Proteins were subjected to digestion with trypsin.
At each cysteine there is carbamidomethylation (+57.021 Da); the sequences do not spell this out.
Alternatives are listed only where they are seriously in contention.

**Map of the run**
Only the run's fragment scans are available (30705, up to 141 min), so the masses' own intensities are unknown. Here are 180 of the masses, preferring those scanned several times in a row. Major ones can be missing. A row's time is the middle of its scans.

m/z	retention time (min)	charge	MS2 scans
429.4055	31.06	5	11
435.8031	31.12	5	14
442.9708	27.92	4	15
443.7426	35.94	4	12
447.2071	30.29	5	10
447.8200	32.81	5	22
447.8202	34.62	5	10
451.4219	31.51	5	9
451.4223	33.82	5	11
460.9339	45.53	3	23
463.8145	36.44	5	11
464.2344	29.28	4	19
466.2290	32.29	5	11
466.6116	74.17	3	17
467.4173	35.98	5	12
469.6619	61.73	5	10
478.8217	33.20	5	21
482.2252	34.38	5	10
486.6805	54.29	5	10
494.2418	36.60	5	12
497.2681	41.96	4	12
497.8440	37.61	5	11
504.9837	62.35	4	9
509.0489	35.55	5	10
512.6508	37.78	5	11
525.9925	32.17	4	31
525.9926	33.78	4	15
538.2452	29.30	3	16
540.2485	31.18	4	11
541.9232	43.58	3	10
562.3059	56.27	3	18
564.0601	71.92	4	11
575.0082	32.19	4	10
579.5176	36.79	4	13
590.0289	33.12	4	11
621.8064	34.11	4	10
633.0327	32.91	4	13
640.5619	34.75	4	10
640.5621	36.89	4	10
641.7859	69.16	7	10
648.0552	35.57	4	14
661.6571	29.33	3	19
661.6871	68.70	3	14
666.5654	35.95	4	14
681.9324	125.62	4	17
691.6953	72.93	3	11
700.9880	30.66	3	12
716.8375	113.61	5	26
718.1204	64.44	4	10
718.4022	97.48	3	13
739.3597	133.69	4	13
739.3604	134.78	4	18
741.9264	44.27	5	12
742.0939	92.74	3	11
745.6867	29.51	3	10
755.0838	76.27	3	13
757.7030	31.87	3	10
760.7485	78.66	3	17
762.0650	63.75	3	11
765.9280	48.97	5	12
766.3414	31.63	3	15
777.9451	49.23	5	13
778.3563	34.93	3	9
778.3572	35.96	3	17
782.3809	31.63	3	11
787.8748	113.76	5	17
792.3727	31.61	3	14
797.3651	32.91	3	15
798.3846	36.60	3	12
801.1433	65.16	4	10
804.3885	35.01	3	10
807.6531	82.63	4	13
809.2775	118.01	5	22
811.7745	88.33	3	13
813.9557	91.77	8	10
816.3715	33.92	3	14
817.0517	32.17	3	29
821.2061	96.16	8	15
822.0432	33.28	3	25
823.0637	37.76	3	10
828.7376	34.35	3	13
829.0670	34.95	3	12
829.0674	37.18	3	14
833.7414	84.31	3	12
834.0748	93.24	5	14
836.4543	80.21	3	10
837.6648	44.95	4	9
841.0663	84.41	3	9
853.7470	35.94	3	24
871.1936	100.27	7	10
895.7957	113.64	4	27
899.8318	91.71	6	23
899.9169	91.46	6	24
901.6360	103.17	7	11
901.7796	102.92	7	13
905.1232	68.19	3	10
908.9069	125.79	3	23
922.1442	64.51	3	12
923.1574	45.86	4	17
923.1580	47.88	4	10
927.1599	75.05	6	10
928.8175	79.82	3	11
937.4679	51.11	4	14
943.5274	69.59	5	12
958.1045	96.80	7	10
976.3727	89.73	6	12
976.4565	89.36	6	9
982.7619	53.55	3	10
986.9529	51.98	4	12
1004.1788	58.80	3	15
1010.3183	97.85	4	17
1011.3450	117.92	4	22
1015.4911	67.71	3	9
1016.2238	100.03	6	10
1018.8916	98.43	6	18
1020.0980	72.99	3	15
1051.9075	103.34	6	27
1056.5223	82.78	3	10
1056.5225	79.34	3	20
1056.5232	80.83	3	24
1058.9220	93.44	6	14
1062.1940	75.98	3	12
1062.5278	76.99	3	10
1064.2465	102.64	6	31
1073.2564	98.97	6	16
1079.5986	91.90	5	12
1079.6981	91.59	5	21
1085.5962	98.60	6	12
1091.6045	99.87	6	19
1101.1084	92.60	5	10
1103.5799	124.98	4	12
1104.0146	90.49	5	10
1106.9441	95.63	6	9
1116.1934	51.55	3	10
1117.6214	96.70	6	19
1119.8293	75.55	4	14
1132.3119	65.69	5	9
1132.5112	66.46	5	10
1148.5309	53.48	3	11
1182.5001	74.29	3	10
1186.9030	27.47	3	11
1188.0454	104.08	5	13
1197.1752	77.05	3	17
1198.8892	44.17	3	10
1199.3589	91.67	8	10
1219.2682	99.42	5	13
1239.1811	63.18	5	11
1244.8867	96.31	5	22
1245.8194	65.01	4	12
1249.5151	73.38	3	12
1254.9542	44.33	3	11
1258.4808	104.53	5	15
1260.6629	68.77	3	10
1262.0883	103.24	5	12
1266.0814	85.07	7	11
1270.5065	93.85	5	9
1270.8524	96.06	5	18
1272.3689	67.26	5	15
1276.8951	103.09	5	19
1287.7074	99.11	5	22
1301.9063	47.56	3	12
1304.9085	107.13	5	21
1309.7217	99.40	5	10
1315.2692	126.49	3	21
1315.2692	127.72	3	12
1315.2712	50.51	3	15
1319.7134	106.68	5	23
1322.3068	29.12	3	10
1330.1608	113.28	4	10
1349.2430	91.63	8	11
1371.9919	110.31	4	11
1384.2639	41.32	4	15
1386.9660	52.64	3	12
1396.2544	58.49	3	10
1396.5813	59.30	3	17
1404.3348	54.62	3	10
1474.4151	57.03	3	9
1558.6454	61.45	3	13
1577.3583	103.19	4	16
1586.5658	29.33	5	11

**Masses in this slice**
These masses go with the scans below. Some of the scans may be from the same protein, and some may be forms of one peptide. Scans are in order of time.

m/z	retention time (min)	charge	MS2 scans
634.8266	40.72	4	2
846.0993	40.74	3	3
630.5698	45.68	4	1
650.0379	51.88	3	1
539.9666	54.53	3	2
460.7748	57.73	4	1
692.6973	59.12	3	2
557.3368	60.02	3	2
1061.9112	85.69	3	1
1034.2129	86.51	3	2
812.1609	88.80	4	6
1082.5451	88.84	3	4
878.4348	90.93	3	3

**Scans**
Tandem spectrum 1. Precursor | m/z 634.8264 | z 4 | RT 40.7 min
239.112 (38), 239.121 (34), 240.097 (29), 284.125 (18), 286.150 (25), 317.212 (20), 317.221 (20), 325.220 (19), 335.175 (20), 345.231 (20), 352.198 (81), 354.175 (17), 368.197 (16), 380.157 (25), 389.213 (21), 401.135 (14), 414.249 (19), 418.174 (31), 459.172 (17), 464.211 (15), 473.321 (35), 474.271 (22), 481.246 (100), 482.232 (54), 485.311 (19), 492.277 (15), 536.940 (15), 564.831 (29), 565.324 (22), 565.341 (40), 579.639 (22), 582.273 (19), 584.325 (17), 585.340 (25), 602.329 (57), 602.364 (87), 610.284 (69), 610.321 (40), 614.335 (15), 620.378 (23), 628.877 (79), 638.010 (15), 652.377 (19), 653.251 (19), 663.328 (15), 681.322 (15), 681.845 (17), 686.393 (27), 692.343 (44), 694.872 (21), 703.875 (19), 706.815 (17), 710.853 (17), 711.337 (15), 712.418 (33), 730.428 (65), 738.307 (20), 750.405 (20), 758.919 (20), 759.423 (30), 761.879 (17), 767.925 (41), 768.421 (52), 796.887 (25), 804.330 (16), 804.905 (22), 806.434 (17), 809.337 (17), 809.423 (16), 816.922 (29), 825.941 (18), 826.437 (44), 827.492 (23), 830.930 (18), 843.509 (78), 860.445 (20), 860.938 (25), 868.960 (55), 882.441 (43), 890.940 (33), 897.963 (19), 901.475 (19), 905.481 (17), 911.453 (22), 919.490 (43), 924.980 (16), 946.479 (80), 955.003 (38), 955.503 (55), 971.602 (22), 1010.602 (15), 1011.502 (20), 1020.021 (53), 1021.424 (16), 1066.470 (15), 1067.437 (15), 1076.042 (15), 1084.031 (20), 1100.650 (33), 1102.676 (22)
Top candidate: QQIEEATSDYDREKLQERVAK, 99%
Ions assigned: b4-H2O at 481.25; y5 at 602.36; b3-H2O at 352.20; y16-NH3++ at 946.48; y10++ at 628.88; y7 at 843.51; b5-H2O at 610.28; y6 at 730.43; y16++ 13C at 955.50; y14++ at 868.96; b4-NH3 at 482.23; y12++ 13C at 768.42; y15++ at 919.49; y12++ at 767.93; b2-H2O at 239.11; y16++ at 955.00; y4 at 473.32; y9 at 1100.65; y6-H2O at 712.42; y12-NH3++ at 759.42; b2-NH3 at 240.10; y13-NH3++ at 816.92; y11++ at 686.39; internal RE at 286.15; y5-NH3 at 585.34; y14+++ at 579.64; y8 at 971.60; y14-NH3++ at 860.45; y12-H2O++ at 758.92; y3 at 317.22; y18++ at 1084.03; internal REK at 414.25; b6-H2O at 681.32

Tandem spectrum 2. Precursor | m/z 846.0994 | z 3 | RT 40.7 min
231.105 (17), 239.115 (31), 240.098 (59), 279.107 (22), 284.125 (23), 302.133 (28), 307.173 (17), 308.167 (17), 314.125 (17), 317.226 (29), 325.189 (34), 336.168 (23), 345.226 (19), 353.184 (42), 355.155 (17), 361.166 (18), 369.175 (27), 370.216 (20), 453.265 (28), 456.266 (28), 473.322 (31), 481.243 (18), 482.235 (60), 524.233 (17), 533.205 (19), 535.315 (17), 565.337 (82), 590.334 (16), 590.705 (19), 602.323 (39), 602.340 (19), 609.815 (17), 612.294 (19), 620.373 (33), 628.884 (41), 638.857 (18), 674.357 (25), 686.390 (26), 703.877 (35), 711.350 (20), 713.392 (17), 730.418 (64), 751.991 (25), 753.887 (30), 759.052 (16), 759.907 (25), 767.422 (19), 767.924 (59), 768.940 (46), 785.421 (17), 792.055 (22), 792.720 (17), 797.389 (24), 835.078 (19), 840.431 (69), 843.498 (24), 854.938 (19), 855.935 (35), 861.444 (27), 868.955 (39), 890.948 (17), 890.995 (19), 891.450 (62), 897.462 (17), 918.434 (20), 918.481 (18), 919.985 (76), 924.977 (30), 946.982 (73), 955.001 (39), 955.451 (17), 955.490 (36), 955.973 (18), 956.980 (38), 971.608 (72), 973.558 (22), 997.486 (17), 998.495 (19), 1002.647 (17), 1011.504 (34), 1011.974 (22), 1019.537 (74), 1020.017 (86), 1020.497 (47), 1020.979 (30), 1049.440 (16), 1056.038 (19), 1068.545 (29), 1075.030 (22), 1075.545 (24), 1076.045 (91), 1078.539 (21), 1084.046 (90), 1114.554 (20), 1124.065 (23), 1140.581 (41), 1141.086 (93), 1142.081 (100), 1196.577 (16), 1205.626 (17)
Same neutral mass as scan 1, in a different charge state and at about the same time. The peaks in common include that scan's y7, y8, y10++, y11++, y12++, y14++, y16++ and y18++.
Top candidate: QQIEEATSDYDREKLQERVAK, 99%
Ions assigned: y19++ 13C at 1141.09; y18++ at 1084.05; y8 at 971.61; precursor-NH3+++ at 840.43; y6 at 730.42; b2-NH3 at 240.10; y12++ at 767.92; b3-NH3 at 353.18; y10++ at 628.88; y19++ at 1140.58; y14++ at 868.96; y16++ at 955.00; y10-NH3++ at 620.37; b2-H2O at 239.12; y4 at 473.32; y11++ at 686.39; y7 at 843.50; y18-H2O++ at 1075.03; b4-H2O at 481.24; y6-NH3 at 713.39

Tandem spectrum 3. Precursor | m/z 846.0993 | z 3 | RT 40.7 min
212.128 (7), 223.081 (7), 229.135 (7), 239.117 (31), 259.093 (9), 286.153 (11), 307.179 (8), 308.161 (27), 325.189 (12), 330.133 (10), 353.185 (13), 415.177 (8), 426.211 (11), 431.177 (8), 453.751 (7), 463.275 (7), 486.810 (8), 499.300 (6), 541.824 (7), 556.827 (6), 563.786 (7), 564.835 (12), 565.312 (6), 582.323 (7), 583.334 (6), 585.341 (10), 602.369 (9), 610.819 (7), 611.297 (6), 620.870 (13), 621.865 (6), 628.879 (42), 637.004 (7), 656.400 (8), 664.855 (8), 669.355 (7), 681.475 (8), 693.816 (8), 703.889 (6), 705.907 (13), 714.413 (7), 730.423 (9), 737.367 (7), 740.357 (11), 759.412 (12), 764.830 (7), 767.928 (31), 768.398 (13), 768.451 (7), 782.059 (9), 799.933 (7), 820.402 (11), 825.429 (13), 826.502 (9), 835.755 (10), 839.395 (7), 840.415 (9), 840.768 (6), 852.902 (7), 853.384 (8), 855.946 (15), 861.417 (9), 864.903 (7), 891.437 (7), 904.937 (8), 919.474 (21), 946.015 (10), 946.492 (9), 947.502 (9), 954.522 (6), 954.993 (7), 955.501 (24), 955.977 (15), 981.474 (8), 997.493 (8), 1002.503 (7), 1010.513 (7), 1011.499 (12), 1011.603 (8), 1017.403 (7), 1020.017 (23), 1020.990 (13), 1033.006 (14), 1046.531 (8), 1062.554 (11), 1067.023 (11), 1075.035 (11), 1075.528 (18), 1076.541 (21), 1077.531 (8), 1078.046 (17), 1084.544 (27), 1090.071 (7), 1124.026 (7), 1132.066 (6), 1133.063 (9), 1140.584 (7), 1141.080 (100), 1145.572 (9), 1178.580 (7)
The same precursor as scan 2 and at about the same time. Shared peaks include that scan's y6, y10++, y12++, y16++ and y19++.
Top candidate: QQIEEATSDYDREKLQERVAK, 90%
Ions assigned: y10++ at 628.88; b2-H2O at 239.12; y12++ at 767.93; y15++ at 919.47; y18-NH3++ at 1075.53; b3-NH3 at 353.19; y13++ at 825.43; y12-NH3++ at 759.41; y18-H2O++ at 1075.04; internal EEA at 330.13; y5-NH3 at 585.34; y6 at 730.42; precursor-NH3+++ at 840.42; y5 at 602.37; y16-NH3++ at 946.49; internal EEAT at 431.18; y9-H2O++ at 541.82; y16++ at 954.99; y17-H2O++ at 1010.51; y19++ at 1140.58; y19-NH3++ at 1132.07

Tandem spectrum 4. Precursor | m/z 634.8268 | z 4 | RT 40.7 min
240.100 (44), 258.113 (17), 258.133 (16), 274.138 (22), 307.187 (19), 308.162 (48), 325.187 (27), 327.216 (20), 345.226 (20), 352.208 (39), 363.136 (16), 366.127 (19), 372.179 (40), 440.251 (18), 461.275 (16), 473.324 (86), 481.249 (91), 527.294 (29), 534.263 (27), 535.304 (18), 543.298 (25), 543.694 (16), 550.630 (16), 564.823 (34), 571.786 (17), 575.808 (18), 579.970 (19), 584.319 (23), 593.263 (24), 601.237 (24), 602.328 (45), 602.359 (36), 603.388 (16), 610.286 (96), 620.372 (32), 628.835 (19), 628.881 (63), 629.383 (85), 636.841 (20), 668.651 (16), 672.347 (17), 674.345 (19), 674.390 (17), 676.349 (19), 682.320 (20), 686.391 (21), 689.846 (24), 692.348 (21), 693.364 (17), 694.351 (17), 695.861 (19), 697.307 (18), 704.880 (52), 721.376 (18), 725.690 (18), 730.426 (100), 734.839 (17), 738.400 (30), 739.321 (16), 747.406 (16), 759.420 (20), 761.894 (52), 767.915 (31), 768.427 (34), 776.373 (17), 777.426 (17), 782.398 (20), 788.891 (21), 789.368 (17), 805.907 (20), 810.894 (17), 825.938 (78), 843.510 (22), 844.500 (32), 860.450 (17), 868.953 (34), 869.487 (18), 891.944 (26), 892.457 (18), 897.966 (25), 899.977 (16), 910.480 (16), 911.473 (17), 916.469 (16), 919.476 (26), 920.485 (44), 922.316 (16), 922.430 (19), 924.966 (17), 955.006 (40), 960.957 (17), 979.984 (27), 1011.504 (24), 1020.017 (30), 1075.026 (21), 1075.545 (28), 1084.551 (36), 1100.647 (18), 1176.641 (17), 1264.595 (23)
Same precursor as scan 1 and at about the same time. The peaks in common include that scan's y7, y9, y10++, y11++, y12++, y14++, y15++ and y16++.
Top candidate: QQIEEATSDYDREKLQERVAK, 99%
Ions assigned: y6 at 730.43; b5-H2O at 610.29; b4-H2O at 481.25; y4 at 473.32; y10++ 13C at 629.38; y10++ at 628.88; b2-NH3 at 240.10; y16++ at 955.01; internal IEE at 372.18; y5 at 602.36; y14++ at 868.95; y10-NH3++ at 620.37; y12++ at 767.92; internal LQER at 527.29; y18-NH3++ at 1075.55; y15++ at 919.48; y7 at 843.51; y11++ at 686.39; y18-H2O++ at 1075.03; internal RVA at 327.22; b6-NH3 at 682.32; y12-NH3++ at 759.42; y9 at 1100.65; y14-NH3++ at 860.45; y15-H2O++ at 910.48; y13+++ at 550.63

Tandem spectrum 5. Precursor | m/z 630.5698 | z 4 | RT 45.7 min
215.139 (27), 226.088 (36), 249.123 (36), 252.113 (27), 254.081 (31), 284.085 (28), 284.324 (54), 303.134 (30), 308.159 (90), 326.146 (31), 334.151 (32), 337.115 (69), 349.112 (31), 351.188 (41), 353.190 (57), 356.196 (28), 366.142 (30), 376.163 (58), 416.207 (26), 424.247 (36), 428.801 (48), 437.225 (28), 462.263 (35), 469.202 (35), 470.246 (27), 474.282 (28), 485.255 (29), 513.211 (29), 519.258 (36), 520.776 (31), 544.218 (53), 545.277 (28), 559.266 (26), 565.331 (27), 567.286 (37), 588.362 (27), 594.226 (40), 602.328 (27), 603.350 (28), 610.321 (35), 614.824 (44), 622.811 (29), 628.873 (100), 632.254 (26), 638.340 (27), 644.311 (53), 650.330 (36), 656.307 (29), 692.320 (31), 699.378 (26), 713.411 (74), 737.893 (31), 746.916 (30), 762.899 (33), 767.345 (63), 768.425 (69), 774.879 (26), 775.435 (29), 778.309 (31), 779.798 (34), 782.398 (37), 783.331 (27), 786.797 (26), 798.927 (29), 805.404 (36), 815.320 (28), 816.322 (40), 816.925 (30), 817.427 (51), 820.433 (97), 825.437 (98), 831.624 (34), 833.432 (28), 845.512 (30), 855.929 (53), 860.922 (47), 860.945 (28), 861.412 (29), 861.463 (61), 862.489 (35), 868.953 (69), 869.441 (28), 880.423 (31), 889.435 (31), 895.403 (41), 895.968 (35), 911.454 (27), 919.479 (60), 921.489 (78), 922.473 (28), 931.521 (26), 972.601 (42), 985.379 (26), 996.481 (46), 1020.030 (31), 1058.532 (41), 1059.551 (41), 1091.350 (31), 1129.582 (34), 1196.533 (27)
Against scan 3, the neutral mass is about 17.03 Da lighter. The peaks in common include that scan's y10++, y13++ and y15++.
Top candidate: [-17.0265]-QQIEEATSDYDREKLQERVAK, 90%
Ions assigned: y10++ at 628.87; y13++ at 825.44; y14++ at 868.95; y15++ at 919.48; y13-NH3++ 13C at 817.43; y13-NH3++ at 816.93

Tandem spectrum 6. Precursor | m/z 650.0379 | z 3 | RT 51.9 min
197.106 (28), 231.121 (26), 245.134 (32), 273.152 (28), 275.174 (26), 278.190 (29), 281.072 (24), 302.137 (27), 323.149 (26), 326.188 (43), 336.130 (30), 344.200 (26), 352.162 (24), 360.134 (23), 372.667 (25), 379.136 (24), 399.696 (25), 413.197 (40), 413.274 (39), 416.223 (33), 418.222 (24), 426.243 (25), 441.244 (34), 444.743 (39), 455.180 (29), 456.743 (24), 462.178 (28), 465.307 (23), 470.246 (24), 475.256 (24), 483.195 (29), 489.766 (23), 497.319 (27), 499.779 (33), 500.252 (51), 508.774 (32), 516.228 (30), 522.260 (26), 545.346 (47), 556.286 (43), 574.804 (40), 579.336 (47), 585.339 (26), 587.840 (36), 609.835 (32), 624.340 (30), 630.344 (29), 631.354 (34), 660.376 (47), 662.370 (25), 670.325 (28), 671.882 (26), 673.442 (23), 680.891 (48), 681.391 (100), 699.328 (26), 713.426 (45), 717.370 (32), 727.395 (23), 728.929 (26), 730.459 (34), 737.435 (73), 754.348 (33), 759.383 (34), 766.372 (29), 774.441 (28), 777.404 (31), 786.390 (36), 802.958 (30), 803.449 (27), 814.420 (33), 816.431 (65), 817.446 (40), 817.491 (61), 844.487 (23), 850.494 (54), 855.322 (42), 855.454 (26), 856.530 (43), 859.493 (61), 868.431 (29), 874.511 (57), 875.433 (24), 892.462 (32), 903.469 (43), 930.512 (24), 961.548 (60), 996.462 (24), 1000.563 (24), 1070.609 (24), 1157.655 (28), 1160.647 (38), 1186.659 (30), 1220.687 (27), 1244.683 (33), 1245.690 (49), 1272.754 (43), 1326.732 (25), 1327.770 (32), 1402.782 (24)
Top candidate: MVLMIVSGRSGSGKSVALR, 99%
Ions assigned: y15++ at 737.44; y8 at 817.49; y17++ at 859.49; y10 at 961.55; y9 at 874.51; y17-H2O++ at 850.49; y13-NH3 13C at 1245.69; y14++ at 680.89; y5 at 545.35; y12-NH3++ at 579.34; y7-NH3 at 713.43; b3-H2O at 326.19; y12++ at 587.84; y13++ at 631.35; y7 at 730.46; y13-NH3 at 1244.68; b12++ at 609.84; y16++ at 802.96; b7 at 774.44; y12-NH3 at 1157.66; y14-H2O++ at 671.88; b2 at 231.12; b3 at 344.20; y15-NH3++ at 728.93; y6 at 673.44

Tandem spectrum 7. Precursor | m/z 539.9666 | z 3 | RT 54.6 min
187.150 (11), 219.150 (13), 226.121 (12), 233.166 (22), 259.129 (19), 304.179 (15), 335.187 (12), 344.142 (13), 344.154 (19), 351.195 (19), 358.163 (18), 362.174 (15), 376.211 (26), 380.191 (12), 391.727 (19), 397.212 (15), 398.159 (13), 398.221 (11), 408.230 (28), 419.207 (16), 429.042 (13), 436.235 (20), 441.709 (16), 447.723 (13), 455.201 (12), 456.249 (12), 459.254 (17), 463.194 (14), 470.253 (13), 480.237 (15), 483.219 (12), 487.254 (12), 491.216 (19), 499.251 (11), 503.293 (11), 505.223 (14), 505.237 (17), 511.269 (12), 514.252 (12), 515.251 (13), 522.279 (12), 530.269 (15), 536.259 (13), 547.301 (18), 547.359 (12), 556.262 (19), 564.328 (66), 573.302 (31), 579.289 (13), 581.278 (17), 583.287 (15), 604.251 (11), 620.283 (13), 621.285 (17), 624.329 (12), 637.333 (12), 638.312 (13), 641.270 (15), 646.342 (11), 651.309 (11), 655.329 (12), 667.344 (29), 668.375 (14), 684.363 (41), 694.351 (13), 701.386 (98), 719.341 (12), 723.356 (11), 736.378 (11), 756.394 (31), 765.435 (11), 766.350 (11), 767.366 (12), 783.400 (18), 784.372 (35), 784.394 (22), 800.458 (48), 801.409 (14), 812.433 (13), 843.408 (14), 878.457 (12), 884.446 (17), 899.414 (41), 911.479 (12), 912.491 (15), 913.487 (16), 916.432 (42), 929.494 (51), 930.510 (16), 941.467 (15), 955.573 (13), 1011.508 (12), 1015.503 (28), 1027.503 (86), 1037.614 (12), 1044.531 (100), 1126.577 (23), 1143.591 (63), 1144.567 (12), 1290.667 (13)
Top candidate: TILFVDEVHRFNK, 99%
Ions assigned: y8 at 1044.53; y5 at 701.39; y8-NH3 at 1027.50; y4 at 564.33; y9 at 1143.59; y7 at 929.49; y6 at 800.46; y5-NH3 at 684.36; y3 at 408.23; y9-NH3 at 1126.58; internal FVDE at 491.22; y5++ at 351.20; y4-NH3 at 547.30; internal FVD at 362.17; y10 at 1290.67; internal EVHR at 522.28; y7-H2O at 911.48; y8-NH3++ at 514.25; y7-H2O++ at 456.25; b12++ at 736.38

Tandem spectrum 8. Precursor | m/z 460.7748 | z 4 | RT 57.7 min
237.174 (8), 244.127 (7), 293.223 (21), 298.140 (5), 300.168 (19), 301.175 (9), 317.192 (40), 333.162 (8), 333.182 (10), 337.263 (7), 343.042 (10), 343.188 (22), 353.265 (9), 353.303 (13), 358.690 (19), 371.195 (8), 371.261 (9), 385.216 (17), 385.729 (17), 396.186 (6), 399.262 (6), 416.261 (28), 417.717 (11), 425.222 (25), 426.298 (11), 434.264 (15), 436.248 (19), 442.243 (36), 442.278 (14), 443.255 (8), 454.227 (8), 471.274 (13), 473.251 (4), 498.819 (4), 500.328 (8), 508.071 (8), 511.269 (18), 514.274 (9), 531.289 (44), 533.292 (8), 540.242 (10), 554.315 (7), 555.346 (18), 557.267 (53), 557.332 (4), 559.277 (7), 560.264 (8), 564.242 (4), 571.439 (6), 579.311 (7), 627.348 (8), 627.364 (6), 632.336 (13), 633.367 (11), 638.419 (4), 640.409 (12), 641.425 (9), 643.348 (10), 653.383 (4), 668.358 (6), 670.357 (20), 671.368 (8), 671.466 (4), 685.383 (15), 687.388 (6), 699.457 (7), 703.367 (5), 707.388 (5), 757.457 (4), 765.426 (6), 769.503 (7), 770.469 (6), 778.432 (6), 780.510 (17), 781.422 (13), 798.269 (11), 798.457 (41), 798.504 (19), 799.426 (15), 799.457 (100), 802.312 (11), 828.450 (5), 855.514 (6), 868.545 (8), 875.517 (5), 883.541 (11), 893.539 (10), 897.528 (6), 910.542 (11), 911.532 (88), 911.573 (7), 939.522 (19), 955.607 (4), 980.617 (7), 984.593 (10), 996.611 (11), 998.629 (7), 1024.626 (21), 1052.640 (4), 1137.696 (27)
Top candidate: LKDGRLDILIATDVAAR, 99%
Ions assigned: b8 at 911.53; y5 at 531.29; b7 at 798.46; y3 at 317.19; internal DGRL at 442.24; y4 at 416.26; b10 at 1137.70; y7-H2O++ at 343.19; b9 at 1024.63; y3-NH3 at 300.17; internal RLD at 385.22; y8-NH3 at 799.43; y6 at 632.34; b7-NH3 at 781.42; a8 at 883.54; internal LIAT at 399.26; y12-NH3++ at 627.36; y7 at 703.37

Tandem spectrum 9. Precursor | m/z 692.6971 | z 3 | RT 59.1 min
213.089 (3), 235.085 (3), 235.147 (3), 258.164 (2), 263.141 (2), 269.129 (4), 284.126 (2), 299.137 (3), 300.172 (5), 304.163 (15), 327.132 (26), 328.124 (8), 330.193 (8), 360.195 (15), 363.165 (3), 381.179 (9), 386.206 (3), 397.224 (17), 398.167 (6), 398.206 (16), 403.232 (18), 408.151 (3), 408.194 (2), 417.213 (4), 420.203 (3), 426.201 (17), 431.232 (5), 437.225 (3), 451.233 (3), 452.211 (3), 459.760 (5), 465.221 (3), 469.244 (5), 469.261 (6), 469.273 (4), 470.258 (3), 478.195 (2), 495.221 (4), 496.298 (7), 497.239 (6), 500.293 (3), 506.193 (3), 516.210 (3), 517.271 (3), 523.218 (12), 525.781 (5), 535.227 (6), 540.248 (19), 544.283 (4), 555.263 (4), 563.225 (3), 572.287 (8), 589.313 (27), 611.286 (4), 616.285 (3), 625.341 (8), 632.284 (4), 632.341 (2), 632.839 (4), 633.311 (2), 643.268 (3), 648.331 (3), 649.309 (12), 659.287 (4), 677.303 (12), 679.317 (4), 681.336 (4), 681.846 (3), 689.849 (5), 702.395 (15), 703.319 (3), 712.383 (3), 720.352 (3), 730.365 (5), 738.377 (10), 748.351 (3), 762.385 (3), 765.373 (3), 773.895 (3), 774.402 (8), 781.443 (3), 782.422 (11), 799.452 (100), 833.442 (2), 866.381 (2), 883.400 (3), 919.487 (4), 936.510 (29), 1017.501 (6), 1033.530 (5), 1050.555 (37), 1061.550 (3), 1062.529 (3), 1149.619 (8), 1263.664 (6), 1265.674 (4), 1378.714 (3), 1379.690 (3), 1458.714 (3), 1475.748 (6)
Top candidate: GIPVYAPDNVNHPLWVER, 99%
Ions assigned: y6 at 799.45; y8 at 1050.56; y7 at 936.51; y4 at 589.31; internal PDN at 327.13; internal PDNVN at 540.25; y3 at 403.23; internal PLW at 397.22; internal PDNV at 426.20; y5 at 702.40; y2 at 304.16; internal PVY at 360.20; internal PDNVNH at 677.30; y6-NH3 at 782.42; y12++ at 738.38; y4-NH3 at 572.29; y9 at 1149.62; internal PLWVE at 625.34; internal PLWV at 496.30; internal APDN at 398.17; y12 at 1475.75; y10 at 1263.66; y8-NH3 at 1033.53; internal PVYA at 431.23; internal LW at 300.17; y8++ at 525.78; y11++ at 689.85; y7-NH3 at 919.49; y11-NH3++ at 681.34; internal PD at 213.09; y3-NH3 at 386.21; y6-H2O at 781.44; internal NVNH at 465.22; internal VY-CO at 235.15; y12-NH3 at 1458.71; y13++ at 773.90; y8-NH3++ at 517.27; internal APD at 284.13; y10++ at 632.34; internal VY at 263.14

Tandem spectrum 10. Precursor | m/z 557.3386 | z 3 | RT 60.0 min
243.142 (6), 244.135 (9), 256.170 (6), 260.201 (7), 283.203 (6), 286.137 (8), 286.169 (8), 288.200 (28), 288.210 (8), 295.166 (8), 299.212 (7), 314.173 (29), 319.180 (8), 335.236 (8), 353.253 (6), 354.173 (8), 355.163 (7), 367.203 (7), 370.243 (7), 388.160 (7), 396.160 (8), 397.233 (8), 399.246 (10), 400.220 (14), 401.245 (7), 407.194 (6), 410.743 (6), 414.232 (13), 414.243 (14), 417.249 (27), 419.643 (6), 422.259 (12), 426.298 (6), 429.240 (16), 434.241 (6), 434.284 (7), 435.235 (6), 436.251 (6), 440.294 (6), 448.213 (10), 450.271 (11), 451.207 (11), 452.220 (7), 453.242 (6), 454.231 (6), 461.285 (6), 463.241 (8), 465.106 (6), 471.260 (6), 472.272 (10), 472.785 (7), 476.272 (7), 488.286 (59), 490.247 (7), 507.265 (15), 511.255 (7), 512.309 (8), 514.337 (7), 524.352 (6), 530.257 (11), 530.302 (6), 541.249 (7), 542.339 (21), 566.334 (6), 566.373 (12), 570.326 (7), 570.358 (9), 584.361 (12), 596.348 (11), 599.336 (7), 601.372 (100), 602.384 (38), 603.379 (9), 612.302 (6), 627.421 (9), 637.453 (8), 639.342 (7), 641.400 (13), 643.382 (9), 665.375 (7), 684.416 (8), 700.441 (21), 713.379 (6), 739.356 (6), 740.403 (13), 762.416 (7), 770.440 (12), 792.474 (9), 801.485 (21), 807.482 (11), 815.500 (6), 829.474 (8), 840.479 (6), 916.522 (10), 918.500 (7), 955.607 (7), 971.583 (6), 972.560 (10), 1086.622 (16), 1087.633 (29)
Top candidate: VIDKKGIDTVLAELR, 99%
Ions assigned: y5 at 601.37; y4 at 488.29; internal LAE at 314.17; y2 at 288.20; y3 at 417.25; y6 at 700.44; y7 at 801.49; internal IDTV at 429.24; y10 at 1086.62; y3-NH3 at 400.22; b6 at 641.40; b5-H2O at 566.37; y8 at 916.52; internal KGI at 299.21; y7++ at 401.25; y4-NH3 at 471.26

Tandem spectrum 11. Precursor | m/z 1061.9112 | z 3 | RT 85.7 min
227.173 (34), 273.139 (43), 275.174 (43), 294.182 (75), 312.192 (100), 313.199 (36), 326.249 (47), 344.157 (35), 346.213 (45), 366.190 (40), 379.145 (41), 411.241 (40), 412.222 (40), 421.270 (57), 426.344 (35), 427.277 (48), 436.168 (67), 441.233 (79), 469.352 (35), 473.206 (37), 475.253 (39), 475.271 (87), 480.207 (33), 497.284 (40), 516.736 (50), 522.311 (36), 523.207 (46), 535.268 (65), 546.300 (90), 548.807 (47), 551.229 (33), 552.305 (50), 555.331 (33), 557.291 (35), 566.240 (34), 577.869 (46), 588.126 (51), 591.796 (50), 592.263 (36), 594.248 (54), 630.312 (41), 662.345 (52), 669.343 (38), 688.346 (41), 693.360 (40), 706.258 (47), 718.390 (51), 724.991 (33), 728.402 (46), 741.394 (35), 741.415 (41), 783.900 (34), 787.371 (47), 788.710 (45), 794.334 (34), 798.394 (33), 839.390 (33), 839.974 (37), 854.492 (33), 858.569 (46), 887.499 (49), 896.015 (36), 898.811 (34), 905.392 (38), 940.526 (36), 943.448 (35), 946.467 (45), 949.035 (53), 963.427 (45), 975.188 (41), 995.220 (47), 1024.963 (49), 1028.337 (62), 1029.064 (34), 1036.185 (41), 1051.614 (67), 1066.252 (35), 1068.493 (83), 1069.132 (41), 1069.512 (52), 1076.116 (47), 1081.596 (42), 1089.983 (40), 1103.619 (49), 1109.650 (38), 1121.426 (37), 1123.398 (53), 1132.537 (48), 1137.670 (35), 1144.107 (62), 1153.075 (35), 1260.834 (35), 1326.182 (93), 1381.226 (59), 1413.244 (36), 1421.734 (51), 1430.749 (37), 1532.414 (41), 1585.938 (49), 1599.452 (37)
Top candidate: ILVPLTIEDAQIRQGLEIISQCFAEAKQ, 90%
Ions assigned: y5 at 546.30; y9 at 1068.49; y20-H2O++ at 1144.11; y24++ at 1381.23; b3 at 326.25; y3 at 346.21; y8-H2O at 963.43; y2 at 275.17; y6 at 693.36; y4 at 475.25; y20++ at 1153.08; b2 at 227.17

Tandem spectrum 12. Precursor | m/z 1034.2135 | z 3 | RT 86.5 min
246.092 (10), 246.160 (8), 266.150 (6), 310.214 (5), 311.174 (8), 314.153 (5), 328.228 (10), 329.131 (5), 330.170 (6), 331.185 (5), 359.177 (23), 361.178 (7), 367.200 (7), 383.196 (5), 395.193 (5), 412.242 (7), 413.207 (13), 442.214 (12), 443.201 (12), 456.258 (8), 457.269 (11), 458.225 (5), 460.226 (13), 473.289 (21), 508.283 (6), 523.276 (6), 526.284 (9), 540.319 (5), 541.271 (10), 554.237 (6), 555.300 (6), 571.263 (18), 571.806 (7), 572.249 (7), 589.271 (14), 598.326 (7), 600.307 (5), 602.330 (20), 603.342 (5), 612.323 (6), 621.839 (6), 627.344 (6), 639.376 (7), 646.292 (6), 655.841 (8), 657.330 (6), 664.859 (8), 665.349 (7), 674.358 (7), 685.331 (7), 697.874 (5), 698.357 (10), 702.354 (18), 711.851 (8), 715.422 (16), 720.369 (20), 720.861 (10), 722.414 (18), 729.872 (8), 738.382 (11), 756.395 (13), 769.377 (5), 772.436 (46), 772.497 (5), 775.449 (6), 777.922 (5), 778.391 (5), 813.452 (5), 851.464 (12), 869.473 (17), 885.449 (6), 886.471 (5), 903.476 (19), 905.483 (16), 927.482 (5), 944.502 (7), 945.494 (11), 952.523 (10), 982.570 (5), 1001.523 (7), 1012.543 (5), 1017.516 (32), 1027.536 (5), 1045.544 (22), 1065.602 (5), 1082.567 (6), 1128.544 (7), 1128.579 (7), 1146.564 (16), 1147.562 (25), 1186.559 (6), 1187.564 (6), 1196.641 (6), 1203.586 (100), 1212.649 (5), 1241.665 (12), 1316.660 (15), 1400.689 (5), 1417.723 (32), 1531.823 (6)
Top candidate: MNLTELKNTPVSELITLGENMGLENLAR, 99%
Ions assigned: y11 at 1203.59; y7 at 772.44; y9 at 1017.52; y13 at 1417.72; b3 at 359.18; b9 at 1045.54; y4 at 473.29; b13-H2O++ at 720.37; y5 at 602.33; y8 at 903.48; b5-H2O at 571.26; b6 at 702.35; y10 at 1146.56; y6 at 715.42; y12 at 1316.66; b5 at 589.27; b4 at 460.23; internal PVSE at 413.21; b4-NH3 at 443.20; b11 at 1241.67; b4-H2O at 442.21; internal LTEL at 457.27; b2 at 246.09; b13-NH3++ at 720.86; y26+++ at 952.52; internal LIT at 328.23; y4-NH3 at 456.26; b12++ at 664.86; b12-H2O++ at 655.84; y2 at 246.16; internal PVSELI at 639.38; b10++ at 571.81; a6 at 674.36; b6-NH3 at 685.33; b8 at 944.50; b5-NH3 at 572.25; y10-H2O at 1128.54; b9++ at 523.28; y11-NH3 13C at 1187.56; internal SEL at 330.17; b11-H2O++ at 612.32; y11-NH3 at 1186.56; b8-NH3 at 927.48; y13-NH3 at 1400.69; internal LIT-H2O at 310.21; internal NLTE at 458.23; b9-H2O at 1027.54; y15-H2O++ at 813.45; a3 at 331.19

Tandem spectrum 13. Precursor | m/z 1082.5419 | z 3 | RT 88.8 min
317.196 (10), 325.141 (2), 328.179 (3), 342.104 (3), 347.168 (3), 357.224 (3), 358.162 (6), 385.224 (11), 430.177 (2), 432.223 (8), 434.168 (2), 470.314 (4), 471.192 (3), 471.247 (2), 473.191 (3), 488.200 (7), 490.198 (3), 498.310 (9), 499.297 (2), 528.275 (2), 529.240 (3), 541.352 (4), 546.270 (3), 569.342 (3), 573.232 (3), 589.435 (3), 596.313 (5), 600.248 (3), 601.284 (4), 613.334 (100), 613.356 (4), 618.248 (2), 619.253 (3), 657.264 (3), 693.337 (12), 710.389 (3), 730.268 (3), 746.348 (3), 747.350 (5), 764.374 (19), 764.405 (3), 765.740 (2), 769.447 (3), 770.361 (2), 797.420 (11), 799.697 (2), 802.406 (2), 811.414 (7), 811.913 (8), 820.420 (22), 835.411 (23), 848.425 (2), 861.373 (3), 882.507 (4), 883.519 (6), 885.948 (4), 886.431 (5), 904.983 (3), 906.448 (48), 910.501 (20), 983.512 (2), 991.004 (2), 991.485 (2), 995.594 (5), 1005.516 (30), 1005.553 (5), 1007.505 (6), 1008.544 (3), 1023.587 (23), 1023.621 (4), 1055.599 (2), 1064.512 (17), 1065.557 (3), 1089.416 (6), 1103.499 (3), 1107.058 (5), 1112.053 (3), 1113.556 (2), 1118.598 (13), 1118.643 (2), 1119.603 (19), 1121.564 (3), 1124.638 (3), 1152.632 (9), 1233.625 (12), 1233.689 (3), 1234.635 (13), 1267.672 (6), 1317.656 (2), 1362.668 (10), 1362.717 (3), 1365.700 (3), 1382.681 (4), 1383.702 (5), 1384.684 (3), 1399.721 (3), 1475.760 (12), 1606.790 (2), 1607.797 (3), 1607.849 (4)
Top candidate: RVEIDPSLLEDDKEMLEDLVAAAFNDAAR, 99%
Ions assigned: b5 at 613.33; y9 at 906.45; y10 at 1005.52; b9 at 1023.59; y8 at 835.41; b14++ at 820.42; b8 at 910.50; y7 at 764.37; b18++ at 1064.51; y11 at 1118.60; y12 13C at 1234.64; y12 at 1233.63; y14 at 1475.76; y6 at 693.34; b7 at 797.42; b3 at 385.22; y13 at 1362.67; y3 at 317.20; b10 at 1152.63; b4 at 498.31; y4 at 432.22; b14-NH3++ at 811.91; b14-H2O++ at 811.41; internal EDDK at 488.20; b11 at 1267.67; internal EID at 358.16; y7-NH3 at 747.35; b5-NH3 at 596.31; a9 at 995.59; a8 at 882.51; b12 at 1382.68; b15++ at 885.95; a4 at 470.31; a10 at 1124.64; y5 at 546.27; b6 at 710.39; y5-NH3 at 529.24; b19-H2O++ at 1112.05; y6++ at 347.17; a3 at 357.22; y15 13C at 1607.80; y7-H2O at 746.35; y20-NH3++ at 1103.50; internal LEDD at 473.19; y15 at 1606.79; internal LLED at 471.25

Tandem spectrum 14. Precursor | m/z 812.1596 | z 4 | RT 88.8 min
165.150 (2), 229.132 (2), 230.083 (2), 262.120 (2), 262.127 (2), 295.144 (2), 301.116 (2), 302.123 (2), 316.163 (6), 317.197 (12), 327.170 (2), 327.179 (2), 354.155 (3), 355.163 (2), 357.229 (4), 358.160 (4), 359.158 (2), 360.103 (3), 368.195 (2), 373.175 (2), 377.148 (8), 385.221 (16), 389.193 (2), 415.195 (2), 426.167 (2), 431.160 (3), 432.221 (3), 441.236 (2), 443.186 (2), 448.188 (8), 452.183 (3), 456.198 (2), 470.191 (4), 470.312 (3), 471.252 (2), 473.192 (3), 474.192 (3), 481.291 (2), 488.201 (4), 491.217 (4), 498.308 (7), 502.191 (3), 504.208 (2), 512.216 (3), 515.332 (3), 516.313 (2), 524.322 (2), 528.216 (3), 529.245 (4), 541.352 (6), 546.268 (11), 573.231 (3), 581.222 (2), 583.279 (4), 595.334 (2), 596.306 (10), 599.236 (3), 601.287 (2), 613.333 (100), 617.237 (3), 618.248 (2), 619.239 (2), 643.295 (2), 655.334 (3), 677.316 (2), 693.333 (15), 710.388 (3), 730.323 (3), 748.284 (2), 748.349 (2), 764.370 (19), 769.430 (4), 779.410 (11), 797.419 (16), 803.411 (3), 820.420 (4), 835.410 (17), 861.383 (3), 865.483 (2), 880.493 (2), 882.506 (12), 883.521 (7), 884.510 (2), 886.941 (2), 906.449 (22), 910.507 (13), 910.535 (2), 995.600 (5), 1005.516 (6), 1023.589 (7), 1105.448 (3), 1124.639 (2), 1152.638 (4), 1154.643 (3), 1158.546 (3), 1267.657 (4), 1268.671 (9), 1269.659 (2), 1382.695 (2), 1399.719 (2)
The same neutral mass as scan 13, in a different charge state and at about the same time. The peaks in common include scan 13's y3, y4, y5, y6, y7, y8, y9 and y10.
Top candidate: RVEIDPSLLEDDKEMLEDLVAAAFNDAAR, 99%
Ions assigned: b5 at 613.33; y9 at 906.45; y7 at 764.37; y8 at 835.41; b7 at 797.42; b3 at 385.22; y6 at 693.33; b8 at 910.51; a8 at 882.51; y3 at 317.20; b7-H2O at 779.41; y5 at 546.27; b5-NH3 at 596.31; internal FND at 377.15; internal AFND at 448.19; b9 at 1023.59; b4 at 498.31; y10 at 1005.52; a9 at 995.60; b10 at 1152.64; internal EDDK at 488.20; internal EID at 358.16; a7 at 769.43; b14++ at 820.42; a3 at 357.23; b11 at 1267.66; y5-NH3 at 529.25; a4 at 470.31; b6 at 710.39; internal PSLLED at 655.33; internal EDD at 360.10; internal LEDD at 473.19; y4 at 432.22; internal DKE-H2O at 355.16; b12 at 1382.70; internal NDA at 301.12; y4-NH3 at 415.20; b3-NH3 at 368.20; y2-NH3 at 229.13; internal DKE at 373.18; a10 at 1124.64; internal FN at 262.12; b5-H2O at 595.33; internal DDK at 359.16

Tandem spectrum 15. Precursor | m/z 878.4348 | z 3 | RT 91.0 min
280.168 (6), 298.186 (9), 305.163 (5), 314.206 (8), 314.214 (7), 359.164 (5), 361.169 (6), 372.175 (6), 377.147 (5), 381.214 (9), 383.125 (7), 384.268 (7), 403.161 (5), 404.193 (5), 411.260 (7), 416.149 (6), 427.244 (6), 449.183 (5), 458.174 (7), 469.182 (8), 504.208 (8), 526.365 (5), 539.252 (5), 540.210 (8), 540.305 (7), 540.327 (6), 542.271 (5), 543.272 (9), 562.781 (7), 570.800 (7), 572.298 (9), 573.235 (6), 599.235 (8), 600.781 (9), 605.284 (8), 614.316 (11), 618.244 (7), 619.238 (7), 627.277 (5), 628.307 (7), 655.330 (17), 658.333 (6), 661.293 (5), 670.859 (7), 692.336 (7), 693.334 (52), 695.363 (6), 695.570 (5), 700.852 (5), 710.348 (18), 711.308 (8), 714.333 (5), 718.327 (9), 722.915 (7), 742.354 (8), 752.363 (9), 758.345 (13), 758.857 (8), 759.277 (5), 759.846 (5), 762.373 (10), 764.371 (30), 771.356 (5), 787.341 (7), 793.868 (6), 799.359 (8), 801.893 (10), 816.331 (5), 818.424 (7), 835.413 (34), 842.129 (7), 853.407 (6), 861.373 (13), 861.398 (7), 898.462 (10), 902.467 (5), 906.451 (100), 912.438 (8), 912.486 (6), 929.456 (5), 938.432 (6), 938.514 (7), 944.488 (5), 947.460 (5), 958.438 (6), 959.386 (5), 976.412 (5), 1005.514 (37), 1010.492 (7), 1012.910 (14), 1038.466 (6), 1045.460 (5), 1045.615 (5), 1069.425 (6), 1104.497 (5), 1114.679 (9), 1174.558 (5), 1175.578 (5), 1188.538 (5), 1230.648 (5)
Against scan 13, the neutral mass is about 612.32 Da lighter. The peaks in common include that scan's y6, y7, y8, y9 and y10. Shifted by that mass, divided by the ion's charge: scan 13's b9 to 411.26 (b4 here), b10 to 540.31 (b5 here), b18++ to 758.35 (b13++ here).
Top candidate: PSLLEDDKEMLEDLVAAAFNDAAR, 90%
Ions assigned: y9 at 906.45; y6 at 693.33; y10 at 1005.51; y8 at 835.41; y7 at 764.37; b6 at 655.33; b13++ at 758.35; b8 at 898.46; internal SLL at 314.21; b4 at 411.26; b5 at 540.31; b3-H2O at 280.17; internal AAFN at 404.19; internal FND at 377.15

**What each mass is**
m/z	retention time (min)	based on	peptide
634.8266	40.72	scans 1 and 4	QQIEEATSDYDREKLQERVAK
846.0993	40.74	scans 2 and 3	QQIEEATSDYDREKLQERVAK
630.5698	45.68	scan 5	[-17.0265]-QQIEEATSDYDREKLQERVAK
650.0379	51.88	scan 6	MVLMIVSGRSGSGKSVALR
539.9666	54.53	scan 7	TILFVDEVHRFNK
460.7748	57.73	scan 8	LKDGRLDILIATDVAAR
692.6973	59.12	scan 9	GIPVYAPDNVNHPLWVER
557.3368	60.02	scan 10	VIDKKGIDTVLAELR
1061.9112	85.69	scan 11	ILVPLTIEDAQIRQGLEIISQCFAEAKQ
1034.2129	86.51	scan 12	MNLTELKNTPVSELITLGENMGLENLAR
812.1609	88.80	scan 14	RVEIDPSLLEDDKEMLEDLVAAAFNDAAR
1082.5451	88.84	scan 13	RVEIDPSLLEDDKEMLEDLVAAAFNDAAR
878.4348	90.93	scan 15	PSLLEDDKEMLEDLVAAAFNDAAR